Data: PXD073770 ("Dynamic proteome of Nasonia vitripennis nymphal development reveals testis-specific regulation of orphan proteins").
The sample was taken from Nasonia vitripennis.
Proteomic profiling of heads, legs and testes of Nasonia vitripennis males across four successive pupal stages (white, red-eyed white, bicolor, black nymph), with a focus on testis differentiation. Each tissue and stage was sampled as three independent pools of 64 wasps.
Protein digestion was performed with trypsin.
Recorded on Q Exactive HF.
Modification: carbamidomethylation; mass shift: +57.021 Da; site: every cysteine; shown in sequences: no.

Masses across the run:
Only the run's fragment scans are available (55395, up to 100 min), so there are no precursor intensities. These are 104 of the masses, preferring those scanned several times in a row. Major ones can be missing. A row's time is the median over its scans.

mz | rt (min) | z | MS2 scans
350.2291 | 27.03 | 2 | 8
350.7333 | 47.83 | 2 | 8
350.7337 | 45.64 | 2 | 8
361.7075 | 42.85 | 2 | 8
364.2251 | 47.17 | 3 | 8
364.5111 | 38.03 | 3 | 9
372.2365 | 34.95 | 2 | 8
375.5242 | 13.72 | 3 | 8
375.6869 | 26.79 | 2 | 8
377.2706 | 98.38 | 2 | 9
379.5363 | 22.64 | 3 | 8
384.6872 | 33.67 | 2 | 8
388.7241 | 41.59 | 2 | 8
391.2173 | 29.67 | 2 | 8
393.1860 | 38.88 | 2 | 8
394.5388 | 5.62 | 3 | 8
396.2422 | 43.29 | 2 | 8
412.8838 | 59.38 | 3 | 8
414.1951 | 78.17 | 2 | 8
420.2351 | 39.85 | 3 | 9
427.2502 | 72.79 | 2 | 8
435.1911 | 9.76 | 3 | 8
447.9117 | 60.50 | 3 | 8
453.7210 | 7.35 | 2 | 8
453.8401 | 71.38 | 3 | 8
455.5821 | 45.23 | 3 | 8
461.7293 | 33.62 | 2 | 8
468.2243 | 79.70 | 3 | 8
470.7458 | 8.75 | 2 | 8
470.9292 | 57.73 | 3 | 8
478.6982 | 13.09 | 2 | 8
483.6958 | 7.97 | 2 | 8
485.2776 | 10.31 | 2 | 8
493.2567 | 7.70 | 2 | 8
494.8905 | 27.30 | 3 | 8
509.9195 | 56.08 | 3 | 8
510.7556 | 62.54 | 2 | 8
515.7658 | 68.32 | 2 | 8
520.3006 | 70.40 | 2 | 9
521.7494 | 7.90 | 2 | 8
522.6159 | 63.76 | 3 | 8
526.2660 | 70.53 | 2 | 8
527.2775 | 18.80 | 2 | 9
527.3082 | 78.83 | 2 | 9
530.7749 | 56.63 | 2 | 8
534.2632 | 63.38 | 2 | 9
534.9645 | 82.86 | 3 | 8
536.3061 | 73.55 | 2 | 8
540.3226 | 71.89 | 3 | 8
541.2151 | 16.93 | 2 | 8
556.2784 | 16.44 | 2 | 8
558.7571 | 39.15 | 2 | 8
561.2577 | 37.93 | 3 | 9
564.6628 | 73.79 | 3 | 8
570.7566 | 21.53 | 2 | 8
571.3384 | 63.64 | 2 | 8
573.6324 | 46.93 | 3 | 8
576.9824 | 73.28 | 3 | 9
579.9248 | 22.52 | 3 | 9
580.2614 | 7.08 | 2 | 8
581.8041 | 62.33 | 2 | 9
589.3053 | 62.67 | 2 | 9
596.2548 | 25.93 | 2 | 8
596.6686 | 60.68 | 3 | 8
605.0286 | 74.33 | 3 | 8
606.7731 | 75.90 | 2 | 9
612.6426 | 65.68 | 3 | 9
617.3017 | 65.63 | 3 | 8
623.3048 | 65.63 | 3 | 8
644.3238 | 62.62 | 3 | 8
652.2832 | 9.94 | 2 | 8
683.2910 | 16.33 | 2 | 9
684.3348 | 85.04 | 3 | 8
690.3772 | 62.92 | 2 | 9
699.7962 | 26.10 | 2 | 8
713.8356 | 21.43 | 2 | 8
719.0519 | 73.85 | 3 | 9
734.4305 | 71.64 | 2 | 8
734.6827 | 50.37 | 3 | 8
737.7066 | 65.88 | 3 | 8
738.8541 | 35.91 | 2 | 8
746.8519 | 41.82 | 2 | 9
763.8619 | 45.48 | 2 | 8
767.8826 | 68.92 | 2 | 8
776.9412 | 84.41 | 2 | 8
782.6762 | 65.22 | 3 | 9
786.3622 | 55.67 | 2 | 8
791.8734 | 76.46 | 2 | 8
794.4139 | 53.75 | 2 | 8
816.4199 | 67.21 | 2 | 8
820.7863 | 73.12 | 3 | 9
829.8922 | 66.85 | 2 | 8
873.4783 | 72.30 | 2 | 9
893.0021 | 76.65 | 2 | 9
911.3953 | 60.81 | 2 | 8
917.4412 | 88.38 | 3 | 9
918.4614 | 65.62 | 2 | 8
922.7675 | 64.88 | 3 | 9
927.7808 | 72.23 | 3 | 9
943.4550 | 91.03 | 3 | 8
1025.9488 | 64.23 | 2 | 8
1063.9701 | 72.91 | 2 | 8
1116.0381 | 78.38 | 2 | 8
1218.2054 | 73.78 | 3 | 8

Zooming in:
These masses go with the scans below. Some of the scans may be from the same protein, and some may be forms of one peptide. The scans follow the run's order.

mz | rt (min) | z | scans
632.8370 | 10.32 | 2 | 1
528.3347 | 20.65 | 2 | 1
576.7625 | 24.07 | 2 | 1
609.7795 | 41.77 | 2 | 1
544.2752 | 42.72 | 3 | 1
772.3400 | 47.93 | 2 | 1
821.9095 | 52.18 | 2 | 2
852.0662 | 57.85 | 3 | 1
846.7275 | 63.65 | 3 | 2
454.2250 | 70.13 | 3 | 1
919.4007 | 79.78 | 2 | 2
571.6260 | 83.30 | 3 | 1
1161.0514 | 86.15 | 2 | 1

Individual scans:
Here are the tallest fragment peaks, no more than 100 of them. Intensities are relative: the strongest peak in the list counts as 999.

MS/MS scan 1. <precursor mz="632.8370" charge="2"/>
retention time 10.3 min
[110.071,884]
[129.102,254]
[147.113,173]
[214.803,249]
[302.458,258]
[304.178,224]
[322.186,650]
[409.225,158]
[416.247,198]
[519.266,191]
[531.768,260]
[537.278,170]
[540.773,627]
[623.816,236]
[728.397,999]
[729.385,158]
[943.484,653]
Assigned peaks:
147.113	y1
416.247	y4
728.397	y7
943.484	y9
540.773	y10^2+
322.186	b3
409.225	b4
537.278	b5
129.102	y1-H2O
531.768	y10-H2O^2+
304.178	b3-H2O
519.266	b5-H2O
110.071	imm H
Interpretation: AIHSQPQSPTAK - 99%
Protein: 4'-phosphopantetheine phosphatase (A0A7M7H294)

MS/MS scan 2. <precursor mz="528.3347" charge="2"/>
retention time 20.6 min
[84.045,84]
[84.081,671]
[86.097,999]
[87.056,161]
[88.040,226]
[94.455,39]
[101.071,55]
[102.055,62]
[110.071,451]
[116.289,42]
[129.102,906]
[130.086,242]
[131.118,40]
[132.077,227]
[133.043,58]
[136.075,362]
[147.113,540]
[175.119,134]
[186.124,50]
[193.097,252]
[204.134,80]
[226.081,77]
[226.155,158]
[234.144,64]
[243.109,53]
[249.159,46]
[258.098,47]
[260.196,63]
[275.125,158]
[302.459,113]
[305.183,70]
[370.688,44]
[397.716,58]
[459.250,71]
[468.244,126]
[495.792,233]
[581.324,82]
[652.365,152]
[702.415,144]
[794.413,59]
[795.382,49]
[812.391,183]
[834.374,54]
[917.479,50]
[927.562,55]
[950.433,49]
Assigned peaks:
147.113	y1
260.196	y2
702.415	y6
927.562	y8
226.155	b2
129.102	y1-H2O
130.086	y1-NH3
84.081	imm K-NH3
86.097	imm L/I
Interpretation: KPKPFPTLK - 99%
Protein: Thymidylate synthase (100122819, A0A7M7G7K6)
Further peaks fit a co-eluting peptide: NQCALYASK (2+, m/z 527.75): y2 234.144, b2 243.109, y3 305.183, y4 468.244, y5 581.324, y6 652.365, y7 812.391

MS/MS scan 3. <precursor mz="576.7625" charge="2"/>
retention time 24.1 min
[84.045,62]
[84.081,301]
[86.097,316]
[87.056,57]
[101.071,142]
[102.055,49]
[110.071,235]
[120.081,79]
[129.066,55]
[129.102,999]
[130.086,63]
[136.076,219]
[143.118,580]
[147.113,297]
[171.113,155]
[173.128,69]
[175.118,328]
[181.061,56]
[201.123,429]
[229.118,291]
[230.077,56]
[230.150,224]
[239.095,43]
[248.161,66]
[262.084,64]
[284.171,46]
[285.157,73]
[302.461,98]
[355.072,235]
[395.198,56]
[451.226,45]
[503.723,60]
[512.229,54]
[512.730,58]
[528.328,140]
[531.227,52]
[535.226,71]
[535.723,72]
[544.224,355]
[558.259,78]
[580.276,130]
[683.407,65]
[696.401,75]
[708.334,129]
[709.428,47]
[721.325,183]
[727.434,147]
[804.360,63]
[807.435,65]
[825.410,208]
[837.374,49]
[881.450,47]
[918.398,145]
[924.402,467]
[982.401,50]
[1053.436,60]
Assigned peaks:
175.118	y1
451.226	y3
580.276	y4
708.334	y5
837.374	y6
924.402	y7
1053.436	y8
229.118	b2
201.123	a2
84.045	imm E-H2O
101.071	imm Q
102.055	imm E
120.081	imm F
Interpretation: VESEQEFER - 99%
Protein: 4'-phosphopantetheine phosphatase (A0A7M7H294)
Further peaks fit a co-eluting peptide: AVNM(+15.99)YYM(+15.99)TK (2+, m/z 576.76): y1 147.113, b2 171.113, y2 248.161, b3 285.157, y3 395.198, y4 558.259, y5 721.325, y7 982.401

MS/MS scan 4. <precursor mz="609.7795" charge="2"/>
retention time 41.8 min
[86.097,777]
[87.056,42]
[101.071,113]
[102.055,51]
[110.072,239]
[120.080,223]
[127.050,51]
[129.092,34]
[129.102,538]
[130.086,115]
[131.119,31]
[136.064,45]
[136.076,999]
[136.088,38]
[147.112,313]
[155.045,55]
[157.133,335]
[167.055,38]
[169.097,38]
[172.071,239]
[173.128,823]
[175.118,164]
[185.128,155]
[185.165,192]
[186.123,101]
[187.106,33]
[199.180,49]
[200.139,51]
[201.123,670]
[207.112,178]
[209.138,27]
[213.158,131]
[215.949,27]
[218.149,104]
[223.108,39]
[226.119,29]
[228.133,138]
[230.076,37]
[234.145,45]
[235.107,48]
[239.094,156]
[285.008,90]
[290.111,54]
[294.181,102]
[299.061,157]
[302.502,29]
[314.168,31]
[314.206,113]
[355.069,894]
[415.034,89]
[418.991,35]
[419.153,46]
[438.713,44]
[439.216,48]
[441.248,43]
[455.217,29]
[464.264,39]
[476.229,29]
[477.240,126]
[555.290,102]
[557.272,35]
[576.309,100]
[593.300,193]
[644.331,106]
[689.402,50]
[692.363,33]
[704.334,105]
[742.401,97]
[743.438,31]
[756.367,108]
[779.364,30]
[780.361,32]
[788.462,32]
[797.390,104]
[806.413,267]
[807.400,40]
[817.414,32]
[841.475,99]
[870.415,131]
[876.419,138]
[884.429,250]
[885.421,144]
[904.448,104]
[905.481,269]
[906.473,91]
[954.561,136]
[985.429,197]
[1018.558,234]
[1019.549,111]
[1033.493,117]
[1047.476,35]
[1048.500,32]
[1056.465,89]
Assigned peaks:
147.112	y1
294.181	y2
441.248	y3
555.290	y4
797.390	y6
884.429	y7
1047.476	y8
172.071	b2
129.102	y1-H2O
130.086	y1-NH3
780.361	y6-NH3
155.045	b2-NH3
87.056	imm N
101.071	imm Q
120.080	imm F
136.076	imm Y
Interpretation: GNYSNQNFFK - 99%
Protein: General vesicular transport factor p115 (A0A7M7T6D7)
Further peaks fit a co-eluting peptide: YADNYEFAAR (2+, m/z 610.27): y1 175.118, b2 235.107, y5 593.300, y6 756.367, y8 985.429, y9 1056.465

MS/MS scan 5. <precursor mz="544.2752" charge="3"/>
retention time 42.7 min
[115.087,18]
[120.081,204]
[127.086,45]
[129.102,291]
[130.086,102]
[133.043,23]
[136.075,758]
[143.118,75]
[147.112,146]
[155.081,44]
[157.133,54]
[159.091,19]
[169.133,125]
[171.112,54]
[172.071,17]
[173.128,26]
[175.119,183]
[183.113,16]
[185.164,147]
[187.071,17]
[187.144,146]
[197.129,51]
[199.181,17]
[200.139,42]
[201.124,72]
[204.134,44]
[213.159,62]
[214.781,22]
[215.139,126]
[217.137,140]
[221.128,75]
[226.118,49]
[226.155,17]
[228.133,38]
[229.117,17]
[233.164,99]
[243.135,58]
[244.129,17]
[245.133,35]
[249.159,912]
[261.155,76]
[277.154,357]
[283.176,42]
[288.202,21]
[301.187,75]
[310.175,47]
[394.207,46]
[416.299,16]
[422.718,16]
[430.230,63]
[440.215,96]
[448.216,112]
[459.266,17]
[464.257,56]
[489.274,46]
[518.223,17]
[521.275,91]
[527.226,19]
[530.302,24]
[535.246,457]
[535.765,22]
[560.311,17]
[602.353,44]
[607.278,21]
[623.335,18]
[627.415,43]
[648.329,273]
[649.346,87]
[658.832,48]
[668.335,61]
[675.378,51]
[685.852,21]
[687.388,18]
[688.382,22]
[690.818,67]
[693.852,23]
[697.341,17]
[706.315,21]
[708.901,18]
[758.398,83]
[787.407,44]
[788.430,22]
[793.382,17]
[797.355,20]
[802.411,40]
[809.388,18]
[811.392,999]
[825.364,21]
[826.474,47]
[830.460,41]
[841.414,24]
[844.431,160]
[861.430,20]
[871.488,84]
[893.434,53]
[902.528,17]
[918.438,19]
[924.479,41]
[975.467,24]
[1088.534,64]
Assigned peaks:
175.119	y1
787.407	y7
394.207	y7^2+
918.438	y8
1088.534	y10
658.832	y12^2+
201.124	b2
844.431	b8
535.765	y10-H2O^2+
183.113	b2-H2O
173.128	a2
Interpretation: LSNDIVAMISPEGER - 90%
Protein: AAA+ ATPase domain-containing protein (A0A7M7Q5D2)
Further peaks fit a co-eluting peptide: YIYLSGTDR (2+, m/z 544.27): b2 277.154, y4 448.216, y5 535.246, y6 648.329, y7 811.392, y8 924.479

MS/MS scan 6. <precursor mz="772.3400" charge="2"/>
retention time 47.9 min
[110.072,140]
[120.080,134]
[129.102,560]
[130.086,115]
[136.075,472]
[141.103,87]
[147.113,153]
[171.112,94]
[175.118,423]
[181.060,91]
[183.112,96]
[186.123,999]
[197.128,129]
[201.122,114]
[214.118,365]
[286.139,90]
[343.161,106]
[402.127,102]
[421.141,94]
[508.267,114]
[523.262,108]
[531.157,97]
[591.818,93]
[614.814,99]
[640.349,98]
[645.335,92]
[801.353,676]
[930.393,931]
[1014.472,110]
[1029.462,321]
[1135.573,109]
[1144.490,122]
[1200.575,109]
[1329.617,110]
Assigned peaks:
175.118	y1
523.262	y4
801.353	y6
930.393	y7
1029.462	y8
1144.490	y9
171.112	b2
286.139	b3
402.127	int. GDND
120.080	imm F
136.075	imm Y
Interpretation: LGDNDVEYDSNFR - 99%
Protein: AAA+ ATPase domain-containing protein (A0A7M7Q5D2)

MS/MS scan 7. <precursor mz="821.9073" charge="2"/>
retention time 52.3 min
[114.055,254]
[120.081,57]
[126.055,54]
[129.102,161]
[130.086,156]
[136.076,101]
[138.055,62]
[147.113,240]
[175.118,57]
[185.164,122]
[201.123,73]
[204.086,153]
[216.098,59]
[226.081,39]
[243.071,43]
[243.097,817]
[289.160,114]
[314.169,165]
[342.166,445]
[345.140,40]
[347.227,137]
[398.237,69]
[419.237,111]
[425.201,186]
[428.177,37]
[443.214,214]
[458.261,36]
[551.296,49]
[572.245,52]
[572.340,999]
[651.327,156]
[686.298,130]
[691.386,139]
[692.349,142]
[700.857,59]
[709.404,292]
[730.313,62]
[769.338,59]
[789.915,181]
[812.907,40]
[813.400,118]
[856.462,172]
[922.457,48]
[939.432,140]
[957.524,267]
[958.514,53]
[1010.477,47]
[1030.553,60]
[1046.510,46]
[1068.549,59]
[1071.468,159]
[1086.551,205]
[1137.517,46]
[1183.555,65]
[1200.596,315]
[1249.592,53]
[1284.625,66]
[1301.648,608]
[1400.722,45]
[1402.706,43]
Assigned peaks:
147.113	y1
347.227	y3
572.340	y5
709.404	y6
856.462	y7
957.524	y8
1086.551	y9
1200.596	y10
1301.648	y11
651.327	y11^2+
1400.722	y12
700.857	y12^2+
114.055	b1
243.097	b2
342.166	b3
443.214	b4
686.298	b6
1071.468	b9
129.102	y1-H2O
130.086	y1-NH3
458.261	y4-NH3
691.386	y6-H2O
1068.549	y9-H2O
1183.555	y10-NH3
1284.625	y11-NH3
692.349	y12-NH3^2+
425.201	b4-H2O
769.338	b7-H2O
314.169	a3
812.907	precursor-H2O^2+
813.400	precursor-NH3^2+
201.123	int. VT
216.098	int. TN
345.140	int. TNE
120.081	imm F
Interpretation: (+42.01)-AEVTNETFHPQSIK - 99%
Protein: 4'-phosphopantetheine phosphatase (A0A7M7H294)

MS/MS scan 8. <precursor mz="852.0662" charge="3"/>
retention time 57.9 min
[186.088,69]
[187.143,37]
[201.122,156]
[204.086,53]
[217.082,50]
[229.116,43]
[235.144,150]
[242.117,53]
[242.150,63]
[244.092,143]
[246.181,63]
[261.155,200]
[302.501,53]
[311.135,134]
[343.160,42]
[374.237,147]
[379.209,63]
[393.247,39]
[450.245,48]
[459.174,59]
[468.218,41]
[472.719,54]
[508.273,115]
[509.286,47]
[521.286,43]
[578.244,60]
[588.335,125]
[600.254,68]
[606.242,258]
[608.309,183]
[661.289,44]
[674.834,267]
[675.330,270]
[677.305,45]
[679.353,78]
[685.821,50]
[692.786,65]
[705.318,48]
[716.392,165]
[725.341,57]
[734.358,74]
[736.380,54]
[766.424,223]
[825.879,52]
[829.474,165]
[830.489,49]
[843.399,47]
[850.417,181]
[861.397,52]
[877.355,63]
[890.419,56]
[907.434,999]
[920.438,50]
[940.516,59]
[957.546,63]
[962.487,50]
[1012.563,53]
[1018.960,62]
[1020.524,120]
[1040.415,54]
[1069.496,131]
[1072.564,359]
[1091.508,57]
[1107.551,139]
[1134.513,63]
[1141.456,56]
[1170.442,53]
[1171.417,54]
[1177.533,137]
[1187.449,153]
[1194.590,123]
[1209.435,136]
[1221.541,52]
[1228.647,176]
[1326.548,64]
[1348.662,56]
Assigned peaks:
261.155	y2
374.237	y3
588.335	y5
716.392	y6
829.474	y7
957.546	y8
1072.564	y9
1228.647	y11
661.289	b5
877.355	b7
1040.415	b8
1141.456	b9
1326.548	b11
940.516	y8-NH3
235.144	a2
343.160	int. VDQ
Interpretation: YVNM(+15.99)HTDYTGQGVDQLQDVINK - 99%
Protein: Thymidylate synthase (100122819, A0A7M7G7K6)

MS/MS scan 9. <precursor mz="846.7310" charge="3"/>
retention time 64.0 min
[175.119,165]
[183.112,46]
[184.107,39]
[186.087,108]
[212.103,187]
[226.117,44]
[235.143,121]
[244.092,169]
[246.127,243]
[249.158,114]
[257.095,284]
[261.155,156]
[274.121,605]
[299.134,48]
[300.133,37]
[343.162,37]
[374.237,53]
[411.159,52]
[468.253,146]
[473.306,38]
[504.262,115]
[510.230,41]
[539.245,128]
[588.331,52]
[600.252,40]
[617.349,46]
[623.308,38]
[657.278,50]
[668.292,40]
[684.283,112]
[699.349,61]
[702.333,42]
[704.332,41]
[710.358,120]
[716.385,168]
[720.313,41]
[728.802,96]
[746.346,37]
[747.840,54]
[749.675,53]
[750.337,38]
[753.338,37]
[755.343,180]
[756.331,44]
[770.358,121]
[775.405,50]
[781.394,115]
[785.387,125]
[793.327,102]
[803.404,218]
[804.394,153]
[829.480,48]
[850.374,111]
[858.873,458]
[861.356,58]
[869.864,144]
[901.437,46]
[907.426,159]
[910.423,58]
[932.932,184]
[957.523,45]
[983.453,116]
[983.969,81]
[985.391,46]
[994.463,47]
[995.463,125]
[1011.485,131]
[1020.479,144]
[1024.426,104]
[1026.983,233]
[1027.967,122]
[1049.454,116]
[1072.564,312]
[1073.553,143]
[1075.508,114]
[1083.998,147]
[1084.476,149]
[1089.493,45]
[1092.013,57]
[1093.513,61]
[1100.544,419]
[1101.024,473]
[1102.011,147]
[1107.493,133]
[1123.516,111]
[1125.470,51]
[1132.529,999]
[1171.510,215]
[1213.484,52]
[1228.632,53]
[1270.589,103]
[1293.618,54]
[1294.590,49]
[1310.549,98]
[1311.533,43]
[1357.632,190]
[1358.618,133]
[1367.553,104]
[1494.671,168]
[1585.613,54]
Compared with scan 8, the neutral mass is about 16.01 Da lighter. The peaks in common include that scan's y2, y3, y5, y6, y7, y9 and y11. Shifted by that mass: scan 8's b7 to 861.356, b8 to 1024.426, b9 to 1125.470, b11 to 1310.549.
Assigned peaks:
261.155	y2
374.237	y3
473.306	y4
588.331	y5
716.385	y6
829.480	y7
957.523	y8
1072.564	y9
1228.632	y11
861.356	b7
1024.426	b8
1125.470	b9
1310.549	b11
1367.553	b12
684.283	b12^2+
235.143	a2
Interpretation: YVNMHTDYTGQGVDQLQDVINK - 90%
Protein: Thymidylate synthase (100122819, A0A7M7G7K6)
Further peaks fit a co-eluting peptide: LCPNSTGAEIHSVCTEAGM(+15.99)FAIR (3+, m/z 846.39): y1 175.119, b2 274.121, y6 710.358, y7 781.394, y9 1011.485, y11 1270.589, y13 1494.671

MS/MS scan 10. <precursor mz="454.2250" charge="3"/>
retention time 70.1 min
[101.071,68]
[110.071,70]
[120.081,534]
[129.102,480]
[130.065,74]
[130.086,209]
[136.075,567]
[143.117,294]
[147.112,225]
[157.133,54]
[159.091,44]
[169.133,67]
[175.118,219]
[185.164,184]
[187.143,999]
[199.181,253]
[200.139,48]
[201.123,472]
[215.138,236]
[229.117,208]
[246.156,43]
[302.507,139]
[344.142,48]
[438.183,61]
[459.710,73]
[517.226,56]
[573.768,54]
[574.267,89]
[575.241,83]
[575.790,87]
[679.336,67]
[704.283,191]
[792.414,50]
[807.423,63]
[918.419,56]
Assigned peaks:
147.112	y1
438.183	y3
575.241	y4
704.283	y5
918.419	y7
459.710	y7^2+
517.226	y8^2+
573.768	y9^2+
215.138	b2
129.102	y1-H2O
130.086	y1-NH3
187.143	a2
110.071	imm H
Interpretation: TLLDTIEHCMK - 99%
Protein: 4'-phosphopantetheine phosphatase (A0A7M7H294)

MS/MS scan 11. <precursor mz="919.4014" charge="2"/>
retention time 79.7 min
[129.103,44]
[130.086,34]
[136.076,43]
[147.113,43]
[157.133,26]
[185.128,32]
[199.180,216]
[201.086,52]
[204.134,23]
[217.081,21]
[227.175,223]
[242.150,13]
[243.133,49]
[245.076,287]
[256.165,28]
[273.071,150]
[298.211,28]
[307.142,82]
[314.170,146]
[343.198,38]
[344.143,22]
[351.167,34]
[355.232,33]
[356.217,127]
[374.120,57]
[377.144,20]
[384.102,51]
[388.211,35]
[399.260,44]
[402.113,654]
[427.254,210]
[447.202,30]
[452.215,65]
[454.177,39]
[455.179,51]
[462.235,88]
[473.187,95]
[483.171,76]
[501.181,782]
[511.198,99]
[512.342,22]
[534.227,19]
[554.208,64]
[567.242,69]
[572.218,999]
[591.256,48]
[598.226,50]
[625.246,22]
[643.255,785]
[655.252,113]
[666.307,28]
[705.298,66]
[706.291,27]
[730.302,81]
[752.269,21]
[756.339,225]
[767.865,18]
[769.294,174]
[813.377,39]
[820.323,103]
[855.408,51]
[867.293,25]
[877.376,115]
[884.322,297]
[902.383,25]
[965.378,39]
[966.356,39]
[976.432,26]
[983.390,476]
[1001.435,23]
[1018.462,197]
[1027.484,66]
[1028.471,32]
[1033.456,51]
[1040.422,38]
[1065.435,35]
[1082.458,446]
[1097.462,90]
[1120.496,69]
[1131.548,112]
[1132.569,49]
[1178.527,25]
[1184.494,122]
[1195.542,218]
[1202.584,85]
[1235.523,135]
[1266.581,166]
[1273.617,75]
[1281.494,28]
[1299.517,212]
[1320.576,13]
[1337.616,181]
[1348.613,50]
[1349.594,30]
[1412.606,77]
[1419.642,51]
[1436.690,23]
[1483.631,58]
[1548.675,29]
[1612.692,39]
Assigned peaks: no ion series assigned
Interpretation: not identified
Part of the spectrum fits: ILEAIDSGYFYDTM(+15.99)GK (2+, m/z 919.93): y1 147.113, y2 204.134, b2 227.175, y3 351.167, b3 356.217, b4 427.254, y4 452.215, y5 567.242, y7 877.376, y9 1097.462, y10 1184.494, y11 1299.517, y12 1412.606, y13 1483.631, y14 1612.692

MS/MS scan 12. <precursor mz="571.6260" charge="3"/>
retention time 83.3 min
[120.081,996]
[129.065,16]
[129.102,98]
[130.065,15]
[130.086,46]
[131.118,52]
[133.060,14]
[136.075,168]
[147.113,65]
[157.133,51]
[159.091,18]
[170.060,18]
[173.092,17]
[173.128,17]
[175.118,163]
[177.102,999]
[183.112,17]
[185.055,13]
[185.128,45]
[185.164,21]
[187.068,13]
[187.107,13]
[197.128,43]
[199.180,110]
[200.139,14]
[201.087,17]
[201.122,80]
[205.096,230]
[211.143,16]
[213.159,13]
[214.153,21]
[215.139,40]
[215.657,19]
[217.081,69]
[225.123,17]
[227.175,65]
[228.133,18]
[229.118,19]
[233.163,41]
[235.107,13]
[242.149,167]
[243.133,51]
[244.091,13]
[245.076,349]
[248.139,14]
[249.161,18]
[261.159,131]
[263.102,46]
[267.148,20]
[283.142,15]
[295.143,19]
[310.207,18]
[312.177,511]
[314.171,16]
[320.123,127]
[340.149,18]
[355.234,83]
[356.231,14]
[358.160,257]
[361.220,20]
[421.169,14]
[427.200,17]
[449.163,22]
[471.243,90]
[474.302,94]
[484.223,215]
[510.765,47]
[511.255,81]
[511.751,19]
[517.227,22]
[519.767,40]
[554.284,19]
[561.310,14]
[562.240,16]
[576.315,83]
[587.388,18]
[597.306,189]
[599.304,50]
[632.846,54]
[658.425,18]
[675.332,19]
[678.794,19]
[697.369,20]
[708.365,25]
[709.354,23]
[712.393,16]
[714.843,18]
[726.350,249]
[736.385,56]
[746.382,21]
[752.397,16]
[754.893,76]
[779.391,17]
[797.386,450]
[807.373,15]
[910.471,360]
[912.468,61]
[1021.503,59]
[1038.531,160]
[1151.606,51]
Assigned peaks:
175.118	y1
312.177	y2
427.200	y3
484.223	y4
597.306	y5
726.350	y6
797.386	y7
910.471	y8
1038.531	y9
519.767	y9^2+
1151.606	y10
576.315	y10^2+
632.846	y11^2+
697.369	y12^2+
754.893	y13^2+
205.096	b2
320.123	b3
449.163	b4
675.332	b6
1021.503	y9-NH3
510.765	y9-H2O^2+
511.255	y9-NH3^2+
746.382	y13-NH3^2+
177.102	a2
421.169	a4
157.133	int. LA-CO
173.092	int. AE-CO
185.128	int. LA
199.180	int. LL-CO
201.087	int. AE
214.153	int. LQ-CO
215.139	int. EL-CO
217.081	int. DE-CO
225.123	int. EL-H2O
227.175	int. LL
235.107	int. FD-CO
242.149	int. LQ
243.133	int. EL
245.076	int. DE
263.102	int. FD
314.171	int. LAE
340.149	int. DEL-H2O
355.234	int. LLQ
358.160	int. DEL
471.243	int. DELL
120.081	imm F
Interpretation: GFDELLQLAEIGDHR - 99%
Protein: 4'-phosphopantetheine phosphatase (A0A7M7H294)

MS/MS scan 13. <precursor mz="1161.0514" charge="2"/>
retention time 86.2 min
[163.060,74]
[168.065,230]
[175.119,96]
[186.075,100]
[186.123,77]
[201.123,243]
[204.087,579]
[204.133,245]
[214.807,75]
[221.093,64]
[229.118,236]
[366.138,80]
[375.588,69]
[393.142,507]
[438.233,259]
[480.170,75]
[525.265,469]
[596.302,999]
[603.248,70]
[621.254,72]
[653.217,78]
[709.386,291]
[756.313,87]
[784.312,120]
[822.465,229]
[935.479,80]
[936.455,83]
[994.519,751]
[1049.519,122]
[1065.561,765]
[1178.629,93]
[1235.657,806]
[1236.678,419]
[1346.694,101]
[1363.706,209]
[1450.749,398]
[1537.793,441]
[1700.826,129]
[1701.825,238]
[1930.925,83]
Assigned peaks:
204.133	y2
438.233	y4
525.265	y5
596.302	y6
709.386	y7
822.465	y8
994.519	y10
1065.561	y11
1178.629	y12
1235.657	y13
1363.706	y14
1450.749	y15
1537.793	y16
1700.826	y17
229.118	b2
621.254	b6
784.312	b7
186.123	y2-H2O
1346.694	y14-NH3
201.123	a2
756.313	a7
221.093	int. YG
1701.825	y17 iso1
Interpretation: DIYGGDYSSQGLAGDLIASSFGK - 99%
Protein: 4'-phosphopantetheine phosphatase (A0A7M7H294)

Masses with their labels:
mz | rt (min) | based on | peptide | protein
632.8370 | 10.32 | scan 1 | AIHSQPQSPTAK | 4'-phosphopantetheine phosphatase (A0A7M7H294)
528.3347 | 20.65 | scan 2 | KPKPFPTLK | Thymidylate synthase (A0A7M7G7K6)
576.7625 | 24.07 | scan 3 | VESEQEFER | 4'-phosphopantetheine phosphatase (A0A7M7H294)
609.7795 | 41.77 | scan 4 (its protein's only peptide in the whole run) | GNYSNQNFFK | General vesicular transport factor p115 (A0A7M7T6D7) (rests on one peptide)
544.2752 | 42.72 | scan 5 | LSNDIVAMISPEGER | AAA+ ATPase domain-containing protein (A0A7M7Q5D2)
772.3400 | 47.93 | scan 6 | LGDNDVEYDSNFR | AAA+ ATPase domain-containing protein (A0A7M7Q5D2)
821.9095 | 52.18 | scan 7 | (+42.01)-AEVTNETFHPQSIK | 4'-phosphopantetheine phosphatase (A0A7M7H294)
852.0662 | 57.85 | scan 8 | YVNM(+15.99)HTDYTGQGVDQLQDVINK | Thymidylate synthase (A0A7M7G7K6)
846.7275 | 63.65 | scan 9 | YVNMHTDYTGQGVDQLQDVINK | Thymidylate synthase (A0A7M7G7K6)
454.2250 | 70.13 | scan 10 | TLLDTIEHCMK | 4'-phosphopantetheine phosphatase (A0A7M7H294)
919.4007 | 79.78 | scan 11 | not assigned | -
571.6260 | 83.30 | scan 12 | GFDELLQLAEIGDHR | 4'-phosphopantetheine phosphatase (A0A7M7H294)
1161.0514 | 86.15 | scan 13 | DIYGGDYSSQGLAGDLIASSFGK | 4'-phosphopantetheine phosphatase (A0A7M7H294)

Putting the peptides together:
- Scans 1, 3, 7, 10, 12 and 13: 6 peptides of 4'-phosphopantetheine phosphatase (A0A7M7H294). These scans cover residues 2-15, 198-206, 229-243, 251-273, 462-473 and 504-514 of its 831 residues.
- Scans 2, 8 and 9: 2 peptides of Thymidylate synthase (100122819, A0A7M7G7K6). These scans cover residues 146-167 and 272-280 of its 313 residues.
- Scans 5 and 6: 2 peptides of AAA+ ATPase domain-containing protein (A0A7M7Q5D2). These scans cover residues 1196-1210 and 3104-3116 of its 4089 residues.